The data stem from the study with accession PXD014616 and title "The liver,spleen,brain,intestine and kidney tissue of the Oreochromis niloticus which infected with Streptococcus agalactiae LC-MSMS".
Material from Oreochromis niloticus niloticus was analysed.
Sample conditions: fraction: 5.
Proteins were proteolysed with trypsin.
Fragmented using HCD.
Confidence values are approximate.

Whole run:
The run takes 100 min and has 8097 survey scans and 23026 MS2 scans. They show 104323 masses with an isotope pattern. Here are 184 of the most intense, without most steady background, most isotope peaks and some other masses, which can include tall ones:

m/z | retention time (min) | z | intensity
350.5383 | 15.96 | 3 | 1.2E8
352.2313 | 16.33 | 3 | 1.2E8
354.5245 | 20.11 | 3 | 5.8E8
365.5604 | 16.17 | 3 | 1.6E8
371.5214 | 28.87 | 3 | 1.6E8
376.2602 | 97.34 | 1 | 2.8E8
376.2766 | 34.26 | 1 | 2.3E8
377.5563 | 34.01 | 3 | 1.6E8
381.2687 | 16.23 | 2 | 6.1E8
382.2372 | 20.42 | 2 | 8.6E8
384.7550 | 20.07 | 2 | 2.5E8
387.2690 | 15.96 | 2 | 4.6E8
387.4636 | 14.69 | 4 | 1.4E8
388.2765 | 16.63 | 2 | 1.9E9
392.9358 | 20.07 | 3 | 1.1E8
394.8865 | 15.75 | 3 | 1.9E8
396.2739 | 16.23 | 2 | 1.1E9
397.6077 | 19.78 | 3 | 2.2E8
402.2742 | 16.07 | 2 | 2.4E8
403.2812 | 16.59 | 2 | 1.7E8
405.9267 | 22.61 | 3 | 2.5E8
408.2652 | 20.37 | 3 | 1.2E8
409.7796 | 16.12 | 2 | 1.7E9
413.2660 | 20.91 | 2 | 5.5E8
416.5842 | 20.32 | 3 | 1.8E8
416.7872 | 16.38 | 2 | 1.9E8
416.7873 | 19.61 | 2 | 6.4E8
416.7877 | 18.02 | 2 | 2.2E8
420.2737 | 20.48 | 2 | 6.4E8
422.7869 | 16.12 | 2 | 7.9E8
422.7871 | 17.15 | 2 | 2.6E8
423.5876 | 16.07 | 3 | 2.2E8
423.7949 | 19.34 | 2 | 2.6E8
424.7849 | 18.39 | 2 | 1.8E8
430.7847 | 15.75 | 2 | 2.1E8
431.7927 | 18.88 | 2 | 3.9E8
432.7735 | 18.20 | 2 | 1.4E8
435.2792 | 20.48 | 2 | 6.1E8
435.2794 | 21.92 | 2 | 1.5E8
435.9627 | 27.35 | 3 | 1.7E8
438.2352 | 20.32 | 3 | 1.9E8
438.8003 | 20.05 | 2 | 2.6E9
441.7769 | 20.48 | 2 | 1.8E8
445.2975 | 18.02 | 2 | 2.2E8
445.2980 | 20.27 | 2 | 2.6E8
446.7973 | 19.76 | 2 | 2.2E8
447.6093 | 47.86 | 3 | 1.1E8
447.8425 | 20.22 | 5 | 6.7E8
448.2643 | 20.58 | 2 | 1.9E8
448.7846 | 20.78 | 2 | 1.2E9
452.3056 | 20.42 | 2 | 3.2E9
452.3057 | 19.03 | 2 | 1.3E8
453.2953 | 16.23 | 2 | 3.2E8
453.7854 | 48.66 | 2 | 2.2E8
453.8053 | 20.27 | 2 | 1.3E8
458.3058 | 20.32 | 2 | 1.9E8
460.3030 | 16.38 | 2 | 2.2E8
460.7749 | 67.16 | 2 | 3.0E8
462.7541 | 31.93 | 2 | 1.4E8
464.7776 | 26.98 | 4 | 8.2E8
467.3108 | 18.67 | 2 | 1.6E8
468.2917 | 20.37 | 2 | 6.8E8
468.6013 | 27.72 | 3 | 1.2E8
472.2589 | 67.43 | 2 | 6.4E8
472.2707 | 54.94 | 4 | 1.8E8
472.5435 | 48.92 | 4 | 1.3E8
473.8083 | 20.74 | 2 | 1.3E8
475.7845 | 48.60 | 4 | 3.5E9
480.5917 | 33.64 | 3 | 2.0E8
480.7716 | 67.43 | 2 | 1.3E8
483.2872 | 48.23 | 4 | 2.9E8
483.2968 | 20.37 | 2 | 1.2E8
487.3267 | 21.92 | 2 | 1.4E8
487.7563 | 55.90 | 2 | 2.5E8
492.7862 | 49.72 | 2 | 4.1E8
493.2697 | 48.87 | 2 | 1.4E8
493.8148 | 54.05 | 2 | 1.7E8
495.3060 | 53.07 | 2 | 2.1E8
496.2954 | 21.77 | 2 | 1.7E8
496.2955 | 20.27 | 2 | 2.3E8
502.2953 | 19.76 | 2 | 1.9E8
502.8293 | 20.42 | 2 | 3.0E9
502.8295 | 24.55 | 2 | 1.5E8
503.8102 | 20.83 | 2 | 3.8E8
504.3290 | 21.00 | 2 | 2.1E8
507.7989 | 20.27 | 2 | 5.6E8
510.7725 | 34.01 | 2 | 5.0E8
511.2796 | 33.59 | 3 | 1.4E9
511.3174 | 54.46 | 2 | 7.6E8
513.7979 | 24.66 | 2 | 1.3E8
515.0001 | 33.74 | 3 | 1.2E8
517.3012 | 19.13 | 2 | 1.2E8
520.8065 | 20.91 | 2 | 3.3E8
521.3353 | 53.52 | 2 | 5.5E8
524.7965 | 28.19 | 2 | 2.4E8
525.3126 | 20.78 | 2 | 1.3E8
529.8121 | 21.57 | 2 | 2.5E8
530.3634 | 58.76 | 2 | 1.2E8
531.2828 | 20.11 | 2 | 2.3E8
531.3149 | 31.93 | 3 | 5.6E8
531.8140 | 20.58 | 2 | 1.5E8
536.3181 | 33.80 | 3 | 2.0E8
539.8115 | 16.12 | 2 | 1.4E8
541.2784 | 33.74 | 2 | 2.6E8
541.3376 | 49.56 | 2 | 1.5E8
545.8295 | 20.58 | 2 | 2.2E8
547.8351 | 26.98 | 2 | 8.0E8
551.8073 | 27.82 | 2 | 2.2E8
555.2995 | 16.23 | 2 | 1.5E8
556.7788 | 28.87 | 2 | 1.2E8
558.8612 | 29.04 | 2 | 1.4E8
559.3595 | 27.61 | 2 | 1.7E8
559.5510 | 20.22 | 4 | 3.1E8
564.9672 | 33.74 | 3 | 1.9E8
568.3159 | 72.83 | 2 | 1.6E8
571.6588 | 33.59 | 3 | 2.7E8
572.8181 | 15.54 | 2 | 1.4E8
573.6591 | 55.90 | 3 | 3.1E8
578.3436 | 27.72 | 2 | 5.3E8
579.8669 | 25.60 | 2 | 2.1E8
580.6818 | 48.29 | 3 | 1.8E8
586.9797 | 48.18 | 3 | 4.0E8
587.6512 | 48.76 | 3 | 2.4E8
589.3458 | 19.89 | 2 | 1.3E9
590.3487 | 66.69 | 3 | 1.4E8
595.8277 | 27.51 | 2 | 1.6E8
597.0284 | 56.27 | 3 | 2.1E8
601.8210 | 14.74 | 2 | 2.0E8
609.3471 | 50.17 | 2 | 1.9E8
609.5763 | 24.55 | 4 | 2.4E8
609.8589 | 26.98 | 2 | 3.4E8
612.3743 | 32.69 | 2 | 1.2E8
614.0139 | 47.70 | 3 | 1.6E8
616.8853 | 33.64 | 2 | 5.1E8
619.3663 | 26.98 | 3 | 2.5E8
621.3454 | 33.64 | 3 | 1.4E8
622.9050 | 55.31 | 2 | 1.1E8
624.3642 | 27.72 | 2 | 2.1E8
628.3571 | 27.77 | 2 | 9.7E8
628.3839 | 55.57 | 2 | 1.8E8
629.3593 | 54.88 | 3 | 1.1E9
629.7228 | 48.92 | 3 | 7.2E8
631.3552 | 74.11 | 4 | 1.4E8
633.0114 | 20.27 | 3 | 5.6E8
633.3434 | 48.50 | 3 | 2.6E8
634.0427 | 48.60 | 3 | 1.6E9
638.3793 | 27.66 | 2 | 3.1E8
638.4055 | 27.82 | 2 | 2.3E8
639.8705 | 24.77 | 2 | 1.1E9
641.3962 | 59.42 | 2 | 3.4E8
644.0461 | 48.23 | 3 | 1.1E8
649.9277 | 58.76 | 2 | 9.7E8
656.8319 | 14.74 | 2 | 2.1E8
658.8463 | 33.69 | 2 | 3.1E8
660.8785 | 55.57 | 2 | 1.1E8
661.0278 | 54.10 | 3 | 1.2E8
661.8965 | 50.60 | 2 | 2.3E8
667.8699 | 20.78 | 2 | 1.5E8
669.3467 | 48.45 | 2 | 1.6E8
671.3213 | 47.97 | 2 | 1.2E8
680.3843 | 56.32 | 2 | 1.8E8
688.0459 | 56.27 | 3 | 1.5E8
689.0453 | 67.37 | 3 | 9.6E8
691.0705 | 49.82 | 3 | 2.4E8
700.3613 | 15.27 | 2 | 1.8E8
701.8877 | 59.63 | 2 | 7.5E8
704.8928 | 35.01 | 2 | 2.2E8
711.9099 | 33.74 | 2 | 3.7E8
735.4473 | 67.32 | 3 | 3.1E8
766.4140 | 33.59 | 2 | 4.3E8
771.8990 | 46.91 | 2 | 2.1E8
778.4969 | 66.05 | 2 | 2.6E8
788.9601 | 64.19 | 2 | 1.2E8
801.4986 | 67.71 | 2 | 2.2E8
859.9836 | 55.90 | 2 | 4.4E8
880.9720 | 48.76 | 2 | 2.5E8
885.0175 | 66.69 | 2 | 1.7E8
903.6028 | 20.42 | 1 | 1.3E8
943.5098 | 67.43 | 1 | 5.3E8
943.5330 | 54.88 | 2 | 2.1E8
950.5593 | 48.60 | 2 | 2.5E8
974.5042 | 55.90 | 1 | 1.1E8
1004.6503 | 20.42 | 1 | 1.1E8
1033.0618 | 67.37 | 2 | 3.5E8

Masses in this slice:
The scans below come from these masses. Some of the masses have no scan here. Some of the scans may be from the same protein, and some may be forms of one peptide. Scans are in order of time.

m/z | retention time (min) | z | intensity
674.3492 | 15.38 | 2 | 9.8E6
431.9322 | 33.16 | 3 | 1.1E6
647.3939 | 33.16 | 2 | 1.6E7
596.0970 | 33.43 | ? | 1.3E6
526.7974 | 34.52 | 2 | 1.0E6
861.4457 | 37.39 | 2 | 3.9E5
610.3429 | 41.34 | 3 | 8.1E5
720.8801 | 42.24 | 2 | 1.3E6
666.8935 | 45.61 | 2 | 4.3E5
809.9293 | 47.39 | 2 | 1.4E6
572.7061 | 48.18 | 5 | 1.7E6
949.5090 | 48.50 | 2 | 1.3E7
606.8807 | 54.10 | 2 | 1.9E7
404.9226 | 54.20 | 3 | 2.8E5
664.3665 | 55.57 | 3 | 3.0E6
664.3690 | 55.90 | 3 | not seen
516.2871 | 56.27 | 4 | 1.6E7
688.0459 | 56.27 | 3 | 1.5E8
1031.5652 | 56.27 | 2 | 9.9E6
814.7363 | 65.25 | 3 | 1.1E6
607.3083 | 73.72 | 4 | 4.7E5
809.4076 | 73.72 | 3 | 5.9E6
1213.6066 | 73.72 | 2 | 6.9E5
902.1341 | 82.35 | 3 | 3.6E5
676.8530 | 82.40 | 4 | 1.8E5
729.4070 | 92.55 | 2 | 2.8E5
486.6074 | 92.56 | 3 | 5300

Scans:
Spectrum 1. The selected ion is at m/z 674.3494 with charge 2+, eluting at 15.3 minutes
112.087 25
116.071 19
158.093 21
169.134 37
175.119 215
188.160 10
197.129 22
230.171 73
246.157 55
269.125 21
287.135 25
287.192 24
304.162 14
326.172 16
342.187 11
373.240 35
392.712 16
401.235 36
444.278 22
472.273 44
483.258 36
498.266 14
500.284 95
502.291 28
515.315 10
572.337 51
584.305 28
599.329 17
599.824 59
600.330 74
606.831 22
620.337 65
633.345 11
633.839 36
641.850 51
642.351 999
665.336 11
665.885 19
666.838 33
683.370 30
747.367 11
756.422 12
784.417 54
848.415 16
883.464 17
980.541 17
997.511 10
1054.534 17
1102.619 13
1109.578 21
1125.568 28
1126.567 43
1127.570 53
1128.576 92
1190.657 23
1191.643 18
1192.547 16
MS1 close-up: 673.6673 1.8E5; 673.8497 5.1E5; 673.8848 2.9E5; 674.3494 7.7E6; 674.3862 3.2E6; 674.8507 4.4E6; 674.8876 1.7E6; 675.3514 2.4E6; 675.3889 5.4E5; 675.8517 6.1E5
Possible peptides:
#1 (tmt)-GNAQM(ox)TPVER (0.99)
Protein: Eukaryotic translation elongation factor 2 (EEF2, A0A669D405)
Peak labels: {"112.09": "imm. R-NH3", "158.09": "y1-NH3", "175.12": "y1", "230.17": "intact tag", "287.14": "y2-NH3", "287.19": "b1", "304.16": "y2", "326.17": "internal PVE", "373.24": "a2", "401.24": "b2", "444.28": "a3", "472.27": "b3", "483.26": "y4-NH3", "500.28": "y4", "572.34": "a4", "584.31": "y5-NH3", "600.33": "b4", "642.35": "precursor-CH4SO(2+)", "683.37": "b5-CH4SO", "747.37": "b5", "784.42": "b6-CH4SO", "848.42": "b6", "883.46": "y8-CH4SO", "980.54": "b8-CH4SO", "997.51": "y9-CH4SO", "1109.58": "b9-CH4SO"}

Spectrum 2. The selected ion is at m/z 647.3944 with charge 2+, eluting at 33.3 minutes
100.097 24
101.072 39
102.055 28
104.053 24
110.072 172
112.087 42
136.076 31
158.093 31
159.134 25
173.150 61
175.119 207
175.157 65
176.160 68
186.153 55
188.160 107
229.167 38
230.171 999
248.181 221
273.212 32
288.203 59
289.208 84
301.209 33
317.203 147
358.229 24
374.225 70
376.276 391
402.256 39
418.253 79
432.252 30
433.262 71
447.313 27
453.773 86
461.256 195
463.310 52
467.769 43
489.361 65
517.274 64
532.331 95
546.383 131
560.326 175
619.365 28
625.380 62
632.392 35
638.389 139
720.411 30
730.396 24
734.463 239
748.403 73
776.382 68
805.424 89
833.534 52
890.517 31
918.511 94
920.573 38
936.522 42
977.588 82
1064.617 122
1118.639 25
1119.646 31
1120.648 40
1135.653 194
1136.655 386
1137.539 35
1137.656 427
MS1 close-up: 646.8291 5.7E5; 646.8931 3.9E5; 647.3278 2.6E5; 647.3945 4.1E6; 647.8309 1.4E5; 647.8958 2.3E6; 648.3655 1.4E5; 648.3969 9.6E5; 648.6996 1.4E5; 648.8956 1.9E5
Possible peptides:
#1 (tmt)-SGSVSTGLK(tmt) (0.99)
Protein: Eukaryotic translation elongation factor 2 (EEF2, A0A669D405)
Peak labels: {"230.17": "intact tag", "289.21": "a1", "317.20": "b1", "374.23": "b2", "376.28": "y1", "433.26": "a3", "461.26": "b3", "489.36": "y2", "532.33": "a4", "546.38": "y3", "560.33": "b4", "638.39": "precursor-H2O(2+)", "720.41": "a6", "730.40": "b6-H2O", "734.46": "y5", "748.40": "b6", "805.42": "b7", "833.53": "y6", "890.52": "a8", "918.51": "b8", "977.59": "y8"}

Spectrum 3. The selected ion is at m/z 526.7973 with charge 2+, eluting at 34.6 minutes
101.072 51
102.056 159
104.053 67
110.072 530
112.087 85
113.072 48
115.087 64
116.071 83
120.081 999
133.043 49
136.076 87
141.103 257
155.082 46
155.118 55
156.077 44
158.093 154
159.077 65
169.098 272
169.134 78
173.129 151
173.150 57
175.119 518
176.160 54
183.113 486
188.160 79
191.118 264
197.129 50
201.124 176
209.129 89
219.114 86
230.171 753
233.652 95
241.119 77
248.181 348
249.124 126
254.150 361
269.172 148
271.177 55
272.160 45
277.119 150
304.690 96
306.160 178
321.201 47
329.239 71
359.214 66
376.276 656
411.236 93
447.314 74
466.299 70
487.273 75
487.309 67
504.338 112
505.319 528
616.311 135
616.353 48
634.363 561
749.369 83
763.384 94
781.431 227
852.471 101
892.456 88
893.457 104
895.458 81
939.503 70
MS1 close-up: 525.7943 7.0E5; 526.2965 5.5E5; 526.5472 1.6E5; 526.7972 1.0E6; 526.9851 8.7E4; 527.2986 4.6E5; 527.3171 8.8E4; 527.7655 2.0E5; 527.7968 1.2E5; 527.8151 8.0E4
Possible peptides: unassigned

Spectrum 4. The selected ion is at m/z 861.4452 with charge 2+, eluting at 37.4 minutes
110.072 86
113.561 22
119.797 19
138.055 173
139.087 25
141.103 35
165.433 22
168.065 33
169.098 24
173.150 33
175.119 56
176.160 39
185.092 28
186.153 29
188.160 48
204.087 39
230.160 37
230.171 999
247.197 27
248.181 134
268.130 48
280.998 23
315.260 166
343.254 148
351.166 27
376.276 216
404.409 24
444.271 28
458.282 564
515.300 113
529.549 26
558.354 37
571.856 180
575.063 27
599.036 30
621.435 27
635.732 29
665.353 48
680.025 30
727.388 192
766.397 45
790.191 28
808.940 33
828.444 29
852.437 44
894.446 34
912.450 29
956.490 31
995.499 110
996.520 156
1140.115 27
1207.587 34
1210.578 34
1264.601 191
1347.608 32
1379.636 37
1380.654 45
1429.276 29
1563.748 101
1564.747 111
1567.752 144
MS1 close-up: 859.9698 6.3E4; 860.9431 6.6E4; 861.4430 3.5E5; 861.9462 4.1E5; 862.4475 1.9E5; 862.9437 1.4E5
Possible peptides:
#1 (tmt)-LN(deam)GPDTQTC(cam)EK(tmt) (0.99)
Protein: C4b-binding protein alpha chain (LOC100710376, I3KIM0)
Peak labels: {"230.17": "intact tag", "315.26": "a1", "343.25": "b1", "376.28": "y1", "458.28": "b2", "515.30": "b3", "665.35": "y3", "727.39": "b5", "766.40": "y4", "828.44": "b6", "852.44": "precursor-H2O(2+)", "894.45": "y5", "956.49": "b7", "995.50": "y6", "1207.59": "y8", "1264.60": "y9", "1379.64": "y10"}

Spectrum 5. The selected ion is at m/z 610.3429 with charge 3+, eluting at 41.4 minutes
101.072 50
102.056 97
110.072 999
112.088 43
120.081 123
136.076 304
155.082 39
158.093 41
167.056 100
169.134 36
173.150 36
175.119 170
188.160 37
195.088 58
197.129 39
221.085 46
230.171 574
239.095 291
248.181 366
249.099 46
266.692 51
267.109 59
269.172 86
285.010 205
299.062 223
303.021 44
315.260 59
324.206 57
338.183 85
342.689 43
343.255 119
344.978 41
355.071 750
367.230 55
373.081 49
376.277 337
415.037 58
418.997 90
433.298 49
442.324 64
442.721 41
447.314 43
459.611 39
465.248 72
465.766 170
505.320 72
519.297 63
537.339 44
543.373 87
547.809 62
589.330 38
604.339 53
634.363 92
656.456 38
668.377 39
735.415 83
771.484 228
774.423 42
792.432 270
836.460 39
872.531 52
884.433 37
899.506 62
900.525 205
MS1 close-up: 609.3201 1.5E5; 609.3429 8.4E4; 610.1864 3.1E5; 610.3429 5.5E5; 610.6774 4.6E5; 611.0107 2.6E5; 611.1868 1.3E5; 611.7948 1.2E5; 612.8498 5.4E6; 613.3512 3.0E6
Possible peptides:
#1 (tmt)-IVTIDEHGTEEK(tmt) (0.99)
Protein: Proteasome subunit beta (PSMB9, I3KVU9)
Peak labels: {"102.06": "imm. E", "110.07": "imm. H", "230.17": "intact tag", "315.26": "a1", "343.26": "b1", "376.28": "y1", "442.32": "b2", "465.25": "y6(2+)", "505.32": "y2", "519.30": "b7(2+)", "543.37": "b3", "547.81": "b8(2+)", "589.33": "b9-H2O(2+)", "604.34": "precursor-H2O(3+)", "634.36": "y3", "656.46": "b4", "735.42": "y4", "771.48": "b5", "774.42": "y5-H2O", "792.43": "y5", "872.53": "a6", "900.53": "b6"}

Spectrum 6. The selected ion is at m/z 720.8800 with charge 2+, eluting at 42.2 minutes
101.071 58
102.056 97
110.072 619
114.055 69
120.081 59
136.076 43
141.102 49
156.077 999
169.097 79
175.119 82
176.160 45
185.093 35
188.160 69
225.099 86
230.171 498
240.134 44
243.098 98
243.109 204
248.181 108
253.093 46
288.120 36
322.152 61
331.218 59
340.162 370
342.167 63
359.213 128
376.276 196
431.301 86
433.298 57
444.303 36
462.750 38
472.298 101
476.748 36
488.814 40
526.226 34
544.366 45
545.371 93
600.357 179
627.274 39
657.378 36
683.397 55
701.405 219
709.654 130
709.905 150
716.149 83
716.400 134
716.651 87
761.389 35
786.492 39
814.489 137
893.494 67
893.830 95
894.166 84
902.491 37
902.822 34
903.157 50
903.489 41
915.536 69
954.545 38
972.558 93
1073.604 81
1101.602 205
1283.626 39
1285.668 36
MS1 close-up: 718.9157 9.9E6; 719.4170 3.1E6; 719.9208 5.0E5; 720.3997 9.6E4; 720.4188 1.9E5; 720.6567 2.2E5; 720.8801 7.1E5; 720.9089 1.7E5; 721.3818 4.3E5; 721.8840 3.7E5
Possible peptides:
#1 (tmt)-ELQTITGEPSH (0.99)
Protein: Collagen type VI alpha 3 chain (COL6A3, A0A669F036)
Peak labels: {"101.07": "imm. Q", "102.06": "imm. E", "110.07": "imm. H", "156.08": "y1", "185.09": "internal PS", "225.10": "y2-H2O", "230.17": "intact tag", "243.11": "y2", "288.12": "internal TGE", "322.15": "y3-H2O", "331.22": "a1", "340.16": "y3", "359.21": "b1", "444.30": "a2", "472.30": "b2", "526.23": "y5", "600.36": "b3", "627.27": "y6", "683.40": "b4-H2O", "701.41": "b4", "786.49": "a5", "814.49": "b5", "915.54": "b6", "954.55": "b7-H2O", "972.56": "b7", "1073.60": "a8", "1101.60": "b8"}

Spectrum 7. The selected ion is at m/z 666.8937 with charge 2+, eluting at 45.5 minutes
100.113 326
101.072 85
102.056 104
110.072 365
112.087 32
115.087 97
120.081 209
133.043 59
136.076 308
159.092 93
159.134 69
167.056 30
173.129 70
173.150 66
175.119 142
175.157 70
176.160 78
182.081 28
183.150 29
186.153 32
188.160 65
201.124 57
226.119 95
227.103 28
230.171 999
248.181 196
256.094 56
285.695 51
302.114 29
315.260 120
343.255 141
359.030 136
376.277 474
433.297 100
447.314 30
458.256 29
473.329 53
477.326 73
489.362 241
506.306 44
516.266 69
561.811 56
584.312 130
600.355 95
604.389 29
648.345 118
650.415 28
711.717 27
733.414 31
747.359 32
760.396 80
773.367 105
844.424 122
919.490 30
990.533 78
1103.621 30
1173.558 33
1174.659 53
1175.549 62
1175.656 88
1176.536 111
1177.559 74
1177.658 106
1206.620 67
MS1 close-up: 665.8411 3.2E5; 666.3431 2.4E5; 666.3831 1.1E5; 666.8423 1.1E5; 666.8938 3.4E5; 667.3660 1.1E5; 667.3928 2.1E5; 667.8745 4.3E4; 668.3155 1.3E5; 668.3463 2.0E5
Possible peptides:
#1 (tmt)-IAADEDLK(tmt) (0.99)
Protein: Sorting nexin (SNX6, I3JYE0)
Peak labels: {"102.06": "imm. E", "230.17": "intact tag", "315.26": "a1", "343.26": "b1", "376.28": "y1", "489.36": "y2", "600.36": "b4", "604.39": "y3", "844.42": "b6", "919.49": "y6", "990.53": "y7"}

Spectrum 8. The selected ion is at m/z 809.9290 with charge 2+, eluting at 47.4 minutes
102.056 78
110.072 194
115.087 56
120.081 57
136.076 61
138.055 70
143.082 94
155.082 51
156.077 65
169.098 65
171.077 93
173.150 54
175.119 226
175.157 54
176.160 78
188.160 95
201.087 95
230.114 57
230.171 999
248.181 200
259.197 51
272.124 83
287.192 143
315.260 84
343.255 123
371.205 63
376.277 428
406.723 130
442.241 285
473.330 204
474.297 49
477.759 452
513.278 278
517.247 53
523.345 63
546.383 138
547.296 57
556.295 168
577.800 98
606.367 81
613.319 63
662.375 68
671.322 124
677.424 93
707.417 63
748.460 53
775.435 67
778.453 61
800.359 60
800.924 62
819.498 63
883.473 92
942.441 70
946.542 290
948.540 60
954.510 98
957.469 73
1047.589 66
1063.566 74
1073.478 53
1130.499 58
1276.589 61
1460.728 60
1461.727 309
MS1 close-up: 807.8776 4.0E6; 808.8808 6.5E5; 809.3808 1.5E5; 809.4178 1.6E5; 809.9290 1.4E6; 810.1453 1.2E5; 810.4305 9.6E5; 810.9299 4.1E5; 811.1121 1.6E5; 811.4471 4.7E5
Possible peptides:
#1 (tmt)-GPGDDEAAMGIK(tmt) (0.99)
Protein: Eukaryotic translation elongation factor 2 (EEF2, A0A669D405)
Peak labels: {"102.06": "imm. E", "230.17": "intact tag", "259.20": "a1", "272.12": "internal EAA", "287.19": "b1", "376.28": "y1", "546.38": "y3", "556.30": "b4", "671.32": "b5", "677.42": "y4", "748.46": "y5", "800.36": "b6", "800.92": "precursor-H2O(2+)", "819.50": "y6", "942.44": "b8", "948.54": "y7", "1063.57": "y8", "1073.48": "b9", "1130.50": "b10"}

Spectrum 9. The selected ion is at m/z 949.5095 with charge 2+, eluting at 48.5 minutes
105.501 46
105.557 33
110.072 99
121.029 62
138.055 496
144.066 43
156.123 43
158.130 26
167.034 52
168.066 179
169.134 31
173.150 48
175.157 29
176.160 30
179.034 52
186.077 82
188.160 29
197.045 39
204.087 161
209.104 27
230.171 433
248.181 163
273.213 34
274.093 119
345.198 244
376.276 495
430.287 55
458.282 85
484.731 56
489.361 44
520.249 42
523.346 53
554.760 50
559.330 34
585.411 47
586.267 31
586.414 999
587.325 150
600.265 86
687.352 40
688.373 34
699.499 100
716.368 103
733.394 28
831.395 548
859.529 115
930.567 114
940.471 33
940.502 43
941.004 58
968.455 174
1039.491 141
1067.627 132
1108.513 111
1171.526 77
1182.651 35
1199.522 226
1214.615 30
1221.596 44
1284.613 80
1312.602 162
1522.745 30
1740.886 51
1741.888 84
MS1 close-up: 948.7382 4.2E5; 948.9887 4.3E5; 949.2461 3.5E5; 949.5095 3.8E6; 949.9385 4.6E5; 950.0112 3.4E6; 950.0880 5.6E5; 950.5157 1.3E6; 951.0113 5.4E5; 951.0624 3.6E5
Possible peptides:
#1 (tmt)-DLEEDHAC(cam)IPIK(tmt) (0.60)
#2 (tmt)-DLEEDHAC(cam)IPLK(tmt) (0.40)
I/L variants: identical fragment masses.
Protein: Eukaryotic translation elongation factor 2 (EEF2, A0A669D405)
Peak labels under the best match: {"110.07": "imm. H", "209.10": "internal HA", "230.17": "intact tag", "345.20": "b1", "376.28": "y1", "430.29": "a2", "458.28": "b2", "484.73": "b6(2+)", "489.36": "y2", "520.25": "b7(2+)", "559.33": "a3", "586.41": "y3", "587.33": "b3", "600.27": "b8(2+)", "688.37": "a4", "699.50": "y4", "716.37": "b4", "831.40": "b5", "859.53": "y5", "930.57": "y6", "940.50": "precursor-H2O(2+)", "941.00": "precursor-NH3(2+)", "968.46": "b6", "1039.49": "b7", "1067.63": "y7", "1171.53": "a8", "1182.65": "y8", "1199.52": "b8", "1284.61": "a9", "1312.60": "b9", "1522.75": "b11"}

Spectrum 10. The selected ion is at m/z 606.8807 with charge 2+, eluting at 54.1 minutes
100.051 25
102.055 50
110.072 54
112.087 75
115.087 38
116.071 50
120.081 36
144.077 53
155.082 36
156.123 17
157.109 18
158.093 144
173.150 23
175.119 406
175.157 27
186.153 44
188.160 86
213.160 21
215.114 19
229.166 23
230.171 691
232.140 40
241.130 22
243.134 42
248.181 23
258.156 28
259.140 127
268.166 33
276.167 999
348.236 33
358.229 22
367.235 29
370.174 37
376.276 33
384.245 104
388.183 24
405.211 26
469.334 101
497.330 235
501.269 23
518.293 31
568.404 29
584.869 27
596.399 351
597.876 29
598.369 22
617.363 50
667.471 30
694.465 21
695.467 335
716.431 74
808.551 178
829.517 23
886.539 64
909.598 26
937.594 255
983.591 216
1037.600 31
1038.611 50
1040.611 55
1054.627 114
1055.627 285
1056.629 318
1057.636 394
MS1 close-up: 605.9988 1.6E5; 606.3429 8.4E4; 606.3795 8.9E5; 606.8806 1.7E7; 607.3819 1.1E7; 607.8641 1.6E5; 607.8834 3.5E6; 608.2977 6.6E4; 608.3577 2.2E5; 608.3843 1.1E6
Possible peptides:
#1 (tmt)-PGIVVLETR (0.99)
Protein: Eukaryotic translation elongation factor 2 (EEF2, A0A669D405)
Peak labels: {"102.06": "imm. E", "112.09": "imm. R-NH3", "157.11": "y1-H2O", "158.09": "y1-NH3", "175.12": "y1", "213.16": "internal IV", "230.17": "intact tag", "243.13": "internal LE", "258.16": "y2-H2O", "259.14": "y2-NH3", "276.17": "y2", "384.25": "b2", "388.18": "y3-NH3", "405.21": "y3", "469.33": "a3", "497.33": "b3", "501.27": "y4-NH3", "518.29": "y4", "568.40": "a4", "596.40": "b4", "597.88": "precursor-H2O(2+)", "598.37": "precursor-NH3(2+)", "617.36": "y5", "667.47": "a5", "695.47": "b5", "716.43": "y6", "808.55": "b6", "829.52": "y7", "886.54": "y8", "909.60": "a7", "937.59": "b7"}

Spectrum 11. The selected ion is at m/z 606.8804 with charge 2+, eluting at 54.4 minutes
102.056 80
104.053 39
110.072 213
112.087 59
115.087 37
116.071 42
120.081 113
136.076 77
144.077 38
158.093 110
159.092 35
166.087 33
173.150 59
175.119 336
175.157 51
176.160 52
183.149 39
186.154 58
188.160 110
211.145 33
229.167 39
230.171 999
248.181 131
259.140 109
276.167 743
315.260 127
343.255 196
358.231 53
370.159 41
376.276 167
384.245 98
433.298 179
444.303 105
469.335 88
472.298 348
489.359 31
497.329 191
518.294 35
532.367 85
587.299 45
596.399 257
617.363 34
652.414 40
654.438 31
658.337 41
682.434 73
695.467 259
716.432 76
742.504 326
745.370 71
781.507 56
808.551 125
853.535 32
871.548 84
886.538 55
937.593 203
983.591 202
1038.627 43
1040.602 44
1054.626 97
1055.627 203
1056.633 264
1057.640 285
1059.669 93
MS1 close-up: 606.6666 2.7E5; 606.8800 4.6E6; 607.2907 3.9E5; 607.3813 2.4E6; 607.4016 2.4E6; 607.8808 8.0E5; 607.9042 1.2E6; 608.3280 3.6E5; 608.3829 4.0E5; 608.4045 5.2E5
The same precursor as scan 10 and at about the same time. Recurring here: that scan's b6, b7, y1, y2, y4, y5, y6 and y8.
Possible peptides:
#1 (tmt)-PGIVVLETR (0.99)
Protein: Eukaryotic translation elongation factor 2 (EEF2, A0A669D405)
Peak labels: {"102.06": "imm. E", "112.09": "imm. R-NH3", "158.09": "y1-NH3", "175.12": "y1", "230.17": "intact tag", "259.14": "y2-NH3", "276.17": "y2", "384.25": "b2", "469.34": "a3", "497.33": "b3", "518.29": "y4", "596.40": "b4", "617.36": "y5", "695.47": "b5", "716.43": "y6", "808.55": "b6", "886.54": "y8", "937.59": "b7"}

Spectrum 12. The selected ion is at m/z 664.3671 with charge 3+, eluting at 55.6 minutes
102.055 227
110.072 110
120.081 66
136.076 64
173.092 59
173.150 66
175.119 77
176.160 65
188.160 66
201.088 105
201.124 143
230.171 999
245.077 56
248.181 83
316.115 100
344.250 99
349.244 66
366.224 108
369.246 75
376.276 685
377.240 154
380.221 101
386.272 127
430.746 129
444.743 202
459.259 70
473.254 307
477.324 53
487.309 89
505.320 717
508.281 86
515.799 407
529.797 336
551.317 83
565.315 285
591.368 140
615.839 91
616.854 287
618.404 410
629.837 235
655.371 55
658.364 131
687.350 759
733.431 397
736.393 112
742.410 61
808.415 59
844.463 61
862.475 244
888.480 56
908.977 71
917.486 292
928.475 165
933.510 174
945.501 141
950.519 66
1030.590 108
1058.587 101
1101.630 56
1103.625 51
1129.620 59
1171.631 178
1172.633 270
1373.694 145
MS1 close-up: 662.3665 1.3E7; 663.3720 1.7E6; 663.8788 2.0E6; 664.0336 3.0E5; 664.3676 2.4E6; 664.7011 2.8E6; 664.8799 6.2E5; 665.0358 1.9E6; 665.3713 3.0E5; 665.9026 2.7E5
Possible peptides:
#1 (tmt)-RPFEEGLAEDIEK(tmt) (0.99)
Protein: Eukaryotic translation elongation factor 2 (EEF2, A0A669D405)
Peak labels: {"102.06": "imm. E", "120.08": "imm. F", "173.09": "internal AE-CO", "201.09": "internal AE", "230.17": "intact tag", "245.08": "internal ED", "316.12": "internal EEG", "376.28": "y1", "380.22": "b4(2+)", "386.27": "b1", "444.74": "b5(2+)", "473.25": "b6(2+)", "487.31": "y2-H2O", "505.32": "y2", "529.80": "b7(2+)", "565.32": "b8(2+)", "618.40": "y3", "629.84": "b9(2+)", "658.36": "precursor-H2O(3+)", "687.35": "b10(2+)", "733.43": "y4", "742.41": "b4-NH3", "808.42": "b12(2+)", "844.46": "y5-H2O", "862.48": "y5", "888.48": "b5", "928.48": "b6-NH3", "933.51": "y6", "945.50": "b6", "1030.59": "a7", "1058.59": "b7", "1101.63": "a8", "1103.63": "y8", "1129.62": "b8", "1373.69": "b10"}

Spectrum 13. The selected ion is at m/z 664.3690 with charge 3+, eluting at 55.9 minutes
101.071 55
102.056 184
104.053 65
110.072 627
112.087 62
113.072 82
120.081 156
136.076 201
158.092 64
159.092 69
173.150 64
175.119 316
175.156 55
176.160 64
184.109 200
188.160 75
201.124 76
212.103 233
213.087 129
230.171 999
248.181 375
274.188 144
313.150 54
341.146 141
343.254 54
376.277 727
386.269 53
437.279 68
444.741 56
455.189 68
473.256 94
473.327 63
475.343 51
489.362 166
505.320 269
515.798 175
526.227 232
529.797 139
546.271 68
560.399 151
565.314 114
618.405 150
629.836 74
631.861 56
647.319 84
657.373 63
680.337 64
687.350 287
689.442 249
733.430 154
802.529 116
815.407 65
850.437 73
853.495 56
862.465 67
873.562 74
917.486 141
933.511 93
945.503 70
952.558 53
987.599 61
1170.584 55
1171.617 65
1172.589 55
The same precursor as scan 12 and at about the same time. The peaks in common include scan 12's b9(2+), b10(2+), y1, y2, y3, y4, y5 and y6.
Possible peptides:
#1 (tmt)-RPFEEGLAEDIEK(tmt) (0.99)
Protein: Eukaryotic translation elongation factor 2 (EEF2, A0A669D405)
Peak labels: {"102.06": "imm. E", "112.09": "imm. R-NH3", "120.08": "imm. F", "230.17": "intact tag", "376.28": "y1", "386.27": "b1", "444.74": "b5(2+)", "473.26": "b6(2+)", "505.32": "y2", "529.80": "b7(2+)", "565.31": "b8(2+)", "618.41": "y3", "629.84": "b9(2+)", "687.35": "b10(2+)", "733.43": "y4", "862.47": "y5", "933.51": "y6", "945.50": "b6"}

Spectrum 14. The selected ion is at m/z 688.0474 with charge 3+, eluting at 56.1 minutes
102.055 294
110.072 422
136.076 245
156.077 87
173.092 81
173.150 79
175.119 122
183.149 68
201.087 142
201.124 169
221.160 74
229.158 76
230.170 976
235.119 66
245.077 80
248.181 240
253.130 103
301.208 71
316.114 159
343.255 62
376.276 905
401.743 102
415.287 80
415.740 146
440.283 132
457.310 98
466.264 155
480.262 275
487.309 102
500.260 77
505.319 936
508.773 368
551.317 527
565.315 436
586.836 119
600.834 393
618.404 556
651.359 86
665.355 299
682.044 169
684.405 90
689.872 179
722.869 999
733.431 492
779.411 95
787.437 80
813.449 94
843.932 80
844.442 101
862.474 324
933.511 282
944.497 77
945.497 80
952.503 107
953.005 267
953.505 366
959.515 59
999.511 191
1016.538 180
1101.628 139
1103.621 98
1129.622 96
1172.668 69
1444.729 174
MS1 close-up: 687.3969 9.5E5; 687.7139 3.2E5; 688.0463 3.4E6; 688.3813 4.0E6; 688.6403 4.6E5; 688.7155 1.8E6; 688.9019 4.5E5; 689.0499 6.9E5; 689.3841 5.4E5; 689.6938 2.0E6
Compared with scan 13, this peptide measures about 71.04 Da heavier. Recurring here: that scan's y1, y2, y3, y4, y5 and y6. Moved by the same mass, divided by the ion's charge: scan 13's b1 to 457.31 (b2 here), b5(2+) to 480.26 (b6(2+) here), b6 to 1016.54 (b7 here), b6(2+) to 508.77 (b7(2+) here), b7(2+) to 565.32 (b8(2+) here).
Possible peptides:
#1 (tmt)-ARPFEEGLAEDIEK(tmt) (0.99)
Protein: Eukaryotic translation elongation factor 2 (EEF2, A0A669D405)
Peak labels: {"102.06": "imm. E", "173.09": "internal AE-CO", "201.09": "internal AE", "229.16": "b2(2+)", "230.17": "intact tag", "245.08": "internal ED", "301.21": "b1", "316.11": "internal EEG", "376.28": "y1", "415.74": "b5(2+)", "440.28": "b2-NH3", "457.31": "b2", "480.26": "b6(2+)", "487.31": "y2-H2O", "500.26": "b7-NH3(2+)", "505.32": "y2", "508.77": "b7(2+)", "565.32": "b8(2+)", "600.83": "b9(2+)", "618.40": "y3", "665.36": "b10(2+)", "682.04": "precursor-H2O(3+)", "684.41": "b4-NH3", "722.87": "b11(2+)", "733.43": "y4", "779.41": "b12(2+)", "813.45": "b5-NH3", "843.93": "b13(2+)", "844.44": "b13(2+) 13C", "862.47": "y5", "933.51": "y6", "959.52": "b6", "999.51": "b7-NH3", "1016.54": "b7", "1101.63": "a8", "1103.62": "y8", "1129.62": "b8", "1444.73": "b11"}

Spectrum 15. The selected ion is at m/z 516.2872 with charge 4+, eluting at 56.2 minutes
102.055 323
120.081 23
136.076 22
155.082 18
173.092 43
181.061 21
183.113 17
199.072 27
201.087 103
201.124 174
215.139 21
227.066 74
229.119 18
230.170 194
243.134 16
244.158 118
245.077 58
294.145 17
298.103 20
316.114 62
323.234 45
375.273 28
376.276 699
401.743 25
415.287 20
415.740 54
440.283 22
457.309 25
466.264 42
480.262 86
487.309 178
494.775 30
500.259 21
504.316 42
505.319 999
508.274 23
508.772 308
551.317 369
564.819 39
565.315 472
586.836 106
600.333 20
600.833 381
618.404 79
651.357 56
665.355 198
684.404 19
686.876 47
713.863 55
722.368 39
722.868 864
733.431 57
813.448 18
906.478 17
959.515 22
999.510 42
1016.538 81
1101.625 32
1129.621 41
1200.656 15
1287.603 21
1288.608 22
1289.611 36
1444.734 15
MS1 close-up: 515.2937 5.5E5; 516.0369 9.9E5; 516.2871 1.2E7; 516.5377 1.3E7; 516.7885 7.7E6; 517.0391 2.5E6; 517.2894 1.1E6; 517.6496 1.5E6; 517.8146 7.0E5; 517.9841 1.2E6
The same neutral mass as scan 14, at another charge and at about the same time. Recurring here: scan 14's b9(2+), b10(2+), b11, b11(2+), y1, y2, y3 and y4.
Possible peptides:
#1 (tmt)-ARPFEEGLAEDIEK(tmt) (0.99)
Protein: Eukaryotic translation elongation factor 2 (EEF2, A0A669D405)
Peak labels: {"102.06": "imm. E", "120.08": "imm. F", "173.09": "internal AE-CO", "201.09": "internal AE", "201.12": "internal DI-CO", "215.14": "internal IE-CO", "227.07": "internal ED-H2O", "229.12": "internal DI", "230.17": "intact tag", "243.13": "internal IE", "244.16": "y2-H2O(2+)", "245.08": "internal ED", "298.10": "internal EEG-H2O", "316.11": "internal EEG", "376.28": "y1", "415.74": "b5(2+)", "440.28": "b2-NH3", "457.31": "b2", "480.26": "b6(2+)", "487.31": "y2-H2O", "500.26": "b7-NH3(2+)", "505.32": "y2", "508.77": "b7(2+)", "565.32": "b8(2+)", "600.83": "b9(2+)", "618.40": "y3", "665.36": "b10(2+)", "684.40": "b4-NH3", "713.86": "b11-H2O(2+)", "722.87": "b11(2+)", "733.43": "y4", "813.45": "b5-NH3", "959.52": "b6", "999.51": "b7-NH3", "1016.54": "b7", "1101.63": "a8", "1129.62": "b8", "1200.66": "b9", "1444.73": "b11"}

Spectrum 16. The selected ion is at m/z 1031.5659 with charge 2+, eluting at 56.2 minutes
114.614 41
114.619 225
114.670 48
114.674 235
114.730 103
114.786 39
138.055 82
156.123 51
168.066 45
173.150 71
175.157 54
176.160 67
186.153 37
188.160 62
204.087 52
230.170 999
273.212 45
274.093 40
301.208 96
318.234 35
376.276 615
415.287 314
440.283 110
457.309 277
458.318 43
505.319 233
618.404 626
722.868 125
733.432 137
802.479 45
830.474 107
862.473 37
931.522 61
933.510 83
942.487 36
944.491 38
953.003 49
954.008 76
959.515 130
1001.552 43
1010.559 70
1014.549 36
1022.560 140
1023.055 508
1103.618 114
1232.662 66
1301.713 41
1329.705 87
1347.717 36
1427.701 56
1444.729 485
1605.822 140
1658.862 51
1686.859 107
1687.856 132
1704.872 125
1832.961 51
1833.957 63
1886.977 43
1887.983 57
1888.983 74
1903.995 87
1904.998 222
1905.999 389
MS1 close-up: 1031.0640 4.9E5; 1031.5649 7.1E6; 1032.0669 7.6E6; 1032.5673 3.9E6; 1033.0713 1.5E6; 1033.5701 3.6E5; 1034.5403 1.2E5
The same neutral mass as scan 15, at another charge and at about the same time. The peaks in common include scan 15's b2, b6, b11, b11(2+), y1, y2, y3 and y4.
Possible peptides:
#1 (tmt)-ARPFEEGLAEDIEK(tmt) (0.99)
Protein: Eukaryotic translation elongation factor 2 (EEF2, A0A669D405)
Peak labels: {"230.17": "intact tag", "273.21": "a1", "301.21": "b1", "376.28": "y1", "440.28": "b2-NH3", "457.31": "b2", "505.32": "y2", "618.40": "y3", "722.87": "b11(2+)", "733.43": "y4", "802.48": "a5", "830.47": "b5", "862.47": "y5", "931.52": "a6", "933.51": "y6", "942.49": "b6-NH3", "959.52": "b6", "1022.56": "precursor-H2O(2+)", "1023.06": "precursor-NH3(2+)", "1103.62": "y8", "1232.66": "y9", "1301.71": "a10", "1329.71": "b10", "1427.70": "b11-NH3", "1444.73": "b11", "1605.82": "y12", "1658.86": "a13", "1686.86": "b13", "1687.86": "b13 13C"}

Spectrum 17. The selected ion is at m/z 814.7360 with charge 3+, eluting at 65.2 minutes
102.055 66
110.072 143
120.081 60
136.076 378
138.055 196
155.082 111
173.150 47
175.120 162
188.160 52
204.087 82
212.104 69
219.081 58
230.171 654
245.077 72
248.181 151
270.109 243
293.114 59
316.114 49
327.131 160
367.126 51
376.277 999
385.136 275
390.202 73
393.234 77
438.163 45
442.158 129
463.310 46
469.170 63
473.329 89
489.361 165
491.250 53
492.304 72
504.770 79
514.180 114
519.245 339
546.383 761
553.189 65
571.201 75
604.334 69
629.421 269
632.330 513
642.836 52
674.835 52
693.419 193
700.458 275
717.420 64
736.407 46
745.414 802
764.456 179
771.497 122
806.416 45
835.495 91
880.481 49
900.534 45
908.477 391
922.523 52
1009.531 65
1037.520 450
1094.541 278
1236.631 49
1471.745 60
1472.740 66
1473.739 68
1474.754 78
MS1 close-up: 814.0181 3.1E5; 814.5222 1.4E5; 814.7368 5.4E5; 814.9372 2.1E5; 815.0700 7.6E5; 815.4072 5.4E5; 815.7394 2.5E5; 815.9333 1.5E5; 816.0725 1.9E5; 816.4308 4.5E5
Possible peptides:
#1 (tmt)-C(cam)ELLYEGPGDDEAAM(ox)GIK(tmt) (0.99)
Protein: Eukaryotic translation elongation factor 2 (EEF2, A0A669D405)
Peak labels: {"102.06": "imm. E", "136.08": "imm. Y", "155.08": "internal GP", "212.10": "internal GPG", "219.08": "internal AM(ox)", "230.17": "intact tag", "245.08": "internal DE", "270.11": "internal PGD", "293.11": "internal YE", "316.11": "internal DEA", "327.13": "internal GPGD", "376.28": "y1", "385.14": "internal PGDD", "390.20": "b1", "489.36": "y2", "491.25": "a2", "514.18": "internal PGDDE", "519.25": "b2", "546.38": "y3", "604.33": "a3", "629.42": "y4-CH4SO", "632.33": "b3", "642.84": "y11-CH4SO(2+)", "674.84": "y11(2+)", "693.42": "y4", "700.46": "y5-CH4SO", "717.42": "a4", "745.41": "b4", "764.46": "y5", "771.50": "y6-CH4SO", "835.50": "y6", "880.48": "a5", "900.53": "y7-CH4SO", "908.48": "b5", "1009.53": "a6", "1037.52": "b6", "1094.54": "b7"}

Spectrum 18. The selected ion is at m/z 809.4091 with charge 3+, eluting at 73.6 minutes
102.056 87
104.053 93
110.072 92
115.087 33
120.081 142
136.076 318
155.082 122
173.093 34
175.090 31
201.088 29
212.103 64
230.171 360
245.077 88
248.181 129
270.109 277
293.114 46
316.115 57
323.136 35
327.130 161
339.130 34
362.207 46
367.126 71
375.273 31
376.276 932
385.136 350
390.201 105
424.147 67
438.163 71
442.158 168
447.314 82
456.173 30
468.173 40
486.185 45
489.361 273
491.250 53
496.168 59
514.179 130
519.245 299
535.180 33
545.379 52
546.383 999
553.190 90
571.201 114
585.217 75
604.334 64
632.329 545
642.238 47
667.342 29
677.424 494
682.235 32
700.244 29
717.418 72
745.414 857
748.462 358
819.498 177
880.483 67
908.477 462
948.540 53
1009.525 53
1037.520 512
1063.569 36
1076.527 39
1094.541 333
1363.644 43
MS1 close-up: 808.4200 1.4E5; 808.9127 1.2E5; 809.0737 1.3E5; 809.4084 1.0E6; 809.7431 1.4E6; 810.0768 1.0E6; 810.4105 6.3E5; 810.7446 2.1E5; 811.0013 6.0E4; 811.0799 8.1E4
Relative to scan 17, this peptide measures about 15.98 Da lighter. Shared peaks include scan 17's b3, b4, b5, b6, b7, y1, y2 and y3. Shifted by that mass: that scan's y4 to 677.42, y5 to 748.46, y6 to 819.50.
Possible peptides:
#1 (tmt)-C(cam)ELLYEGPGDDEAAMGIK(tmt) (0.99)
Protein: Eukaryotic translation elongation factor 2 (EEF2, A0A669D405)
Peak labels: {"102.06": "imm. E", "104.05": "imm. M", "136.08": "imm. Y", "155.08": "internal GP", "173.09": "internal EA-CO", "201.09": "internal EA", "212.10": "internal GPG", "230.17": "intact tag", "245.08": "internal DE", "270.11": "internal PGD", "293.11": "internal YE", "316.12": "internal DEA", "327.13": "internal GPGD", "362.21": "a1", "376.28": "y1", "385.14": "internal PGDD", "390.20": "b1", "489.36": "y2", "491.25": "a2", "514.18": "internal PGDDE", "519.25": "b2", "546.38": "y3", "585.22": "internal PGDDEA", "604.33": "a3", "632.33": "b3", "677.42": "y4", "717.42": "a4", "745.41": "b4", "748.46": "y5", "819.50": "y6", "880.48": "a5", "908.48": "b5", "948.54": "y7", "1009.53": "a6", "1037.52": "b6", "1063.57": "y8", "1076.53": "b7-H2O", "1094.54": "b7", "1363.64": "b10"}

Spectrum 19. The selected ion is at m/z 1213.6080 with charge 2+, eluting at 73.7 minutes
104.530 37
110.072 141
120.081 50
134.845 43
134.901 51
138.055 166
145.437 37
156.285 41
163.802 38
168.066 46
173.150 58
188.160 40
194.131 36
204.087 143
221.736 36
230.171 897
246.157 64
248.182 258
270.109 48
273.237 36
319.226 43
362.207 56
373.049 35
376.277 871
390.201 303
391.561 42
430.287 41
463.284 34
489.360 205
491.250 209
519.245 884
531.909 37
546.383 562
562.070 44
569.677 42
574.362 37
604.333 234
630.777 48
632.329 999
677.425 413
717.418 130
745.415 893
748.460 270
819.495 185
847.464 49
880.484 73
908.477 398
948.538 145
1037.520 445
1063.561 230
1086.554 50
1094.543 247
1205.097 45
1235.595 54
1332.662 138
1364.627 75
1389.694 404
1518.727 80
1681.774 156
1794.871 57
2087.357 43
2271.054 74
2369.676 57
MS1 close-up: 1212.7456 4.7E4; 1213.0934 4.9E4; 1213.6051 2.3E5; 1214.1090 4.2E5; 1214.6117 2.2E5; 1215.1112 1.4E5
Same neutral mass as scan 18, at another charge and at about the same time. Shared peaks include scan 18's y1, y2, y3, y4, y5, y6, y7 and y8.
Possible peptides:
#1 (tmt)-C(cam)ELLYEGPGDDEAAMGIK(tmt) (0.99)
Protein: Eukaryotic translation elongation factor 2 (EEF2, A0A669D405)
Peak labels: {"230.17": "intact tag", "270.11": "internal PGD", "362.21": "a1", "376.28": "y1", "390.20": "b1", "489.36": "y2", "491.25": "a2", "519.25": "b2", "546.38": "y3", "604.33": "a3", "632.33": "b3", "677.43": "y4", "717.42": "a4", "745.42": "b4", "748.46": "y5", "819.50": "y6", "880.48": "a5", "908.48": "b5", "948.54": "y7", "1037.52": "b6", "1063.56": "y8", "1094.54": "b7", "1205.10": "precursor-NH3(2+)", "1332.66": "y11", "1389.69": "y12", "1518.73": "y13", "1681.77": "y14", "1794.87": "y15"}

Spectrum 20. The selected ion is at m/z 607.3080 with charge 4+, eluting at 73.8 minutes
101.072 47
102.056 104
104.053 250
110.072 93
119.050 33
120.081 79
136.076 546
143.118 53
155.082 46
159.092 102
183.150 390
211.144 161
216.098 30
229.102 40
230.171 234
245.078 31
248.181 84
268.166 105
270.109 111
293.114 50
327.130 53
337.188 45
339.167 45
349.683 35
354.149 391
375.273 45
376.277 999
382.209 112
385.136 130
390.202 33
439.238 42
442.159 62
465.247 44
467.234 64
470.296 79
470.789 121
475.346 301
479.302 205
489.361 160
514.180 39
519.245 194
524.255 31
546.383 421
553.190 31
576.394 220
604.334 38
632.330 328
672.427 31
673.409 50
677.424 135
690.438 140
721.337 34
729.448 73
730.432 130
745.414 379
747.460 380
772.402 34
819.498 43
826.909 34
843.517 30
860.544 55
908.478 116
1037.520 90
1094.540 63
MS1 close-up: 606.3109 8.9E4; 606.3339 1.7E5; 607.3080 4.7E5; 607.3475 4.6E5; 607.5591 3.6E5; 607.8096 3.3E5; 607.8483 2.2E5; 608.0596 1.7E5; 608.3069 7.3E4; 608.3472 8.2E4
Same neutral mass as scan 19, at another charge and at about the same time. Recurring here: scan 19's b5, b6, b7, y1, y2, y3, y4 and y6.
Possible peptides:
#1 (tmt)-C(cam)ELLYEGPGDDEAAMGIK(tmt) (0.99)
Protein: Eukaryotic translation elongation factor 2 (EEF2, A0A669D405)
Peak labels: {"102.06": "imm. E", "104.05": "imm. M", "136.08": "imm. Y", "155.08": "internal GP", "230.17": "intact tag", "245.08": "internal DE", "270.11": "internal PGD", "293.11": "internal YE", "327.13": "internal GPGD", "376.28": "y1", "385.14": "internal PGDD", "390.20": "b1", "489.36": "y2", "514.18": "internal PGDDE", "519.25": "b2", "546.38": "y3", "604.33": "a3", "632.33": "b3", "677.42": "y4", "745.41": "b4", "819.50": "y6", "908.48": "b5", "1037.52": "b6", "1094.54": "b7"}

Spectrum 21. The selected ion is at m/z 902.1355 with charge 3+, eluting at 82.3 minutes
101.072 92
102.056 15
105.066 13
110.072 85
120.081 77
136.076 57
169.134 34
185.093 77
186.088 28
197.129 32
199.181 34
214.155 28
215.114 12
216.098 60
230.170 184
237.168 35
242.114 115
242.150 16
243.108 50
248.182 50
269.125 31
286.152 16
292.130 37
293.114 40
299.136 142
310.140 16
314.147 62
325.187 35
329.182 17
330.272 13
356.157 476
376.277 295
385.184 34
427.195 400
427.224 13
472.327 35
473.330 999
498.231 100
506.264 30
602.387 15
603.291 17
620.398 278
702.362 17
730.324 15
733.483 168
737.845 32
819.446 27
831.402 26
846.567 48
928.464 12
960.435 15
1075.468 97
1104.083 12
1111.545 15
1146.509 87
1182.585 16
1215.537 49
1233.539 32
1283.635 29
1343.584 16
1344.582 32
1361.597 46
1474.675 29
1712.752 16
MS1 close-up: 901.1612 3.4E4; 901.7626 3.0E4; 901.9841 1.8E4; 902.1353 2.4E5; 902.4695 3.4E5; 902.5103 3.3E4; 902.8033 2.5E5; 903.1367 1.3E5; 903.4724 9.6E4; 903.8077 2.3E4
Possible peptides:
#1 (ac)-AAGGGAAPPHVGDVEEDASQLLFPK(tmt) (0.99)
Protein: RNA polymerase Rpb4/RPC9 core domain-containing protein (polr2d, A0A669CLW3)
Peak labels: {"101.07": "imm. Q", "102.06": "imm. E", "110.07": "imm. H", "120.08": "imm. F", "185.09": "b2", "186.09": "internal AGG", "214.16": "internal QL-CO", "216.10": "internal SQ", "230.17": "intact tag", "237.17": "y2(2+)", "242.11": "b3", "242.15": "internal QL", "243.11": "internal AGGG", "299.14": "b4", "329.18": "internal SQL", "356.16": "b5", "376.28": "y1", "427.20": "b6", "473.33": "y2", "498.23": "b7", "602.39": "y3-H2O", "603.29": "internal PPHVGD", "620.40": "y3", "733.48": "y4", "846.57": "y5", "928.46": "b11", "1104.08": "y18(2+)", "1712.75": "b19-H2O"}

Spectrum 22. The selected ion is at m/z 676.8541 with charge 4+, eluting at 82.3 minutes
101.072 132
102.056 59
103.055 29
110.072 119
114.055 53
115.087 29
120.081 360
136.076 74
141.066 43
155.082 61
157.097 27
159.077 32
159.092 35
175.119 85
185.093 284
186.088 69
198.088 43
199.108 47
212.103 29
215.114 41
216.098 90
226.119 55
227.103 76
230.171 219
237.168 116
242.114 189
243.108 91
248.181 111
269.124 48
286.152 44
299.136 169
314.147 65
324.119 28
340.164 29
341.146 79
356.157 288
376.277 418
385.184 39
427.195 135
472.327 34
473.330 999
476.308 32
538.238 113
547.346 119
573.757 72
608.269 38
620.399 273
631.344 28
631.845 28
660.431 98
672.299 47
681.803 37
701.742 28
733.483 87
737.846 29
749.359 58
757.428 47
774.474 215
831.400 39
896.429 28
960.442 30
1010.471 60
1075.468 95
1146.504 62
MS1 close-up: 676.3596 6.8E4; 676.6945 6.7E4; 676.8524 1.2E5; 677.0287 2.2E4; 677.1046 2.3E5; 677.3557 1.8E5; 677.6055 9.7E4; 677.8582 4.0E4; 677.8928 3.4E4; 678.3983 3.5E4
The same neutral mass as scan 21, in a different charge state and at about the same time. Recurring here: scan 21's b4, b5, b6, y1, y2, y2(2+), y3 and y4.
Possible peptides:
#1 (ac)-AAGGGAAPPHVGDVEEDASQLLFPK(tmt) (0.90)
Protein: RNA polymerase Rpb4/RPC9 core domain-containing protein (polr2d, A0A669CLW3)
Peak labels: {"101.07": "imm. Q", "102.06": "imm. E", "110.07": "imm. H", "114.06": "b1", "120.08": "imm. F", "141.07": "internal AS-H2O", "157.10": "a2", "159.08": "internal AS", "185.09": "b2", "186.09": "internal AGG", "198.09": "internal SQ-H2O", "216.10": "internal SQ", "230.17": "intact tag", "237.17": "y2(2+)", "242.11": "b3", "243.11": "internal AGGG", "299.14": "b4", "356.16": "b5", "376.28": "y1", "427.20": "b6", "473.33": "y2", "620.40": "y3", "733.48": "y4"}

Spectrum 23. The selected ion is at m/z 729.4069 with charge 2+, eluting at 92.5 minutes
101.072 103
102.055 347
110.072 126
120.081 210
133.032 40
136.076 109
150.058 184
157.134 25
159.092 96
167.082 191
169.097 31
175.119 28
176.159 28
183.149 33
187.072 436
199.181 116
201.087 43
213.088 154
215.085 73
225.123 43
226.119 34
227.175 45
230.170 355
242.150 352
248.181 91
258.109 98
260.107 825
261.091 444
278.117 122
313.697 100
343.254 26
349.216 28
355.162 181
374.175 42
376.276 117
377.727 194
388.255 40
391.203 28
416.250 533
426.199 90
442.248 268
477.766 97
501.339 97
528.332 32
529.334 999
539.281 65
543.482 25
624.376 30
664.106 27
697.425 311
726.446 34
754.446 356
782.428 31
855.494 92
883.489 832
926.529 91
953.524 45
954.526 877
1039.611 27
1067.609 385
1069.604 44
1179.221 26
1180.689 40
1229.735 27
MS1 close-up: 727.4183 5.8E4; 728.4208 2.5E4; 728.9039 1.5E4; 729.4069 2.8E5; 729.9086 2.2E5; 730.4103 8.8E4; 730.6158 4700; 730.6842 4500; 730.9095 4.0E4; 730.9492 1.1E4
Possible peptides:
#1 (tmt)-WLPAGEALLQM (0.99)
Protein: Eukaryotic translation elongation factor 2 (EEF2, A0A669D405)
Peak labels: {"101.07": "imm. Q", "102.06": "imm. E", "150.06": "y1", "159.09": "imm. W", "169.10": "internal PA", "187.07": "internal GE", "199.18": "internal LL-CO", "201.09": "internal EA", "226.12": "internal PAG", "227.18": "internal LL", "230.17": "intact tag", "242.15": "internal LQ", "258.11": "internal AGE", "260.11": "y2-H2O", "261.09": "y2-NH3", "278.12": "y2", "355.16": "internal PAGE", "374.18": "y3-NH3", "388.26": "a1", "391.20": "y3", "416.25": "b1", "426.20": "internal PAGEA", "501.34": "a2", "529.33": "b2", "539.28": "internal PAGEAL", "697.43": "b4", "726.45": "a5", "754.45": "b5", "855.49": "a6", "883.49": "b6", "926.53": "a7", "954.53": "b7", "1039.61": "a8", "1067.61": "b8", "1180.69": "b9"}

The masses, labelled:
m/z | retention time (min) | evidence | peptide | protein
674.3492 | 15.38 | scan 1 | (tmt)-GNAQM(ox)TPVER | EEF2
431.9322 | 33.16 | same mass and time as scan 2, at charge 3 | (tmt)-SGSVSTGLK(tmt) | EEF2
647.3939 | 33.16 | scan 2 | (tmt)-SGSVSTGLK(tmt) | EEF2
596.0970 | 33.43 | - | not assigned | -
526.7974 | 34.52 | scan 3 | not assigned | -
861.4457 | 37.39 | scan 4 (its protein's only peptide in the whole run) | (tmt)-LN(deam)GPDTQTC(cam)EK(tmt) | C4b-binding protein alpha chain (I3KIM0) (rests on one peptide)
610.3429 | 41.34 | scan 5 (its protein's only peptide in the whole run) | (tmt)-IVTIDEHGTEEK(tmt) | PSMB9 (rests on one peptide)
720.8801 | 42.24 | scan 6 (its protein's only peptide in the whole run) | (tmt)-ELQTITGEPSH | COL6A3 (rests on one peptide)
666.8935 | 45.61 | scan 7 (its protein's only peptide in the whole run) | (tmt)-IAADEDLK(tmt) | SNX6 (rests on one peptide)
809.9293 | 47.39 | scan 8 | (tmt)-GPGDDEAAMGIK(tmt) | EEF2
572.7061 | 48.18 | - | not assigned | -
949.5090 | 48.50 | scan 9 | (tmt)-DLEEDHAC(cam)IPIK(tmt) (I or L uncertain) | EEF2
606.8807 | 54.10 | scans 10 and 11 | (tmt)-PGIVVLETR | EEF2
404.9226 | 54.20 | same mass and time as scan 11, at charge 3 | (tmt)-PGIVVLETR | EEF2
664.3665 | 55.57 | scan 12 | (tmt)-RPFEEGLAEDIEK(tmt) | EEF2
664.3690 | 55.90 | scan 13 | (tmt)-RPFEEGLAEDIEK(tmt) | EEF2
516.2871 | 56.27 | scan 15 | (tmt)-ARPFEEGLAEDIEK(tmt) | EEF2
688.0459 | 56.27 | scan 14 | (tmt)-ARPFEEGLAEDIEK(tmt) | EEF2
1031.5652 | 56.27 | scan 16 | (tmt)-ARPFEEGLAEDIEK(tmt) | EEF2
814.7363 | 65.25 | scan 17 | (tmt)-C(cam)ELLYEGPGDDEAAM(ox)GIK(tmt) | EEF2
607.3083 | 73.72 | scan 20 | (tmt)-C(cam)ELLYEGPGDDEAAMGIK(tmt) | EEF2
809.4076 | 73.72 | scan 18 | (tmt)-C(cam)ELLYEGPGDDEAAMGIK(tmt) | EEF2
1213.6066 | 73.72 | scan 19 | (tmt)-C(cam)ELLYEGPGDDEAAMGIK(tmt) | EEF2
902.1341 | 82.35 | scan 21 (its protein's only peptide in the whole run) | (ac)-AAGGGAAPPHVGDVEEDASQLLFPK(tmt) | polr2d (rests on one peptide)
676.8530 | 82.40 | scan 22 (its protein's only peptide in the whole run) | (ac)-AAGGGAAPPHVGDVEEDASQLLFPK(tmt) | polr2d (rests on one peptide)
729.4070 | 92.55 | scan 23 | (tmt)-WLPAGEALLQM | EEF2
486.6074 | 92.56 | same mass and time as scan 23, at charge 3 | (tmt)-WLPAGEALLQM | EEF2

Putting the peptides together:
- Scans 1, 2, 8, 9, 10, 11, 12, 13, 14, 15, 16, 17, 18, 19, 20 and 23: 9 peptides of Eukaryotic translation elongation factor 2 (EEF2, A0A669D405). These scans cover residues 240-249, 343-353, 369-386, 418-426, 560-571, 606-619 and 831-839 of its 858 residues.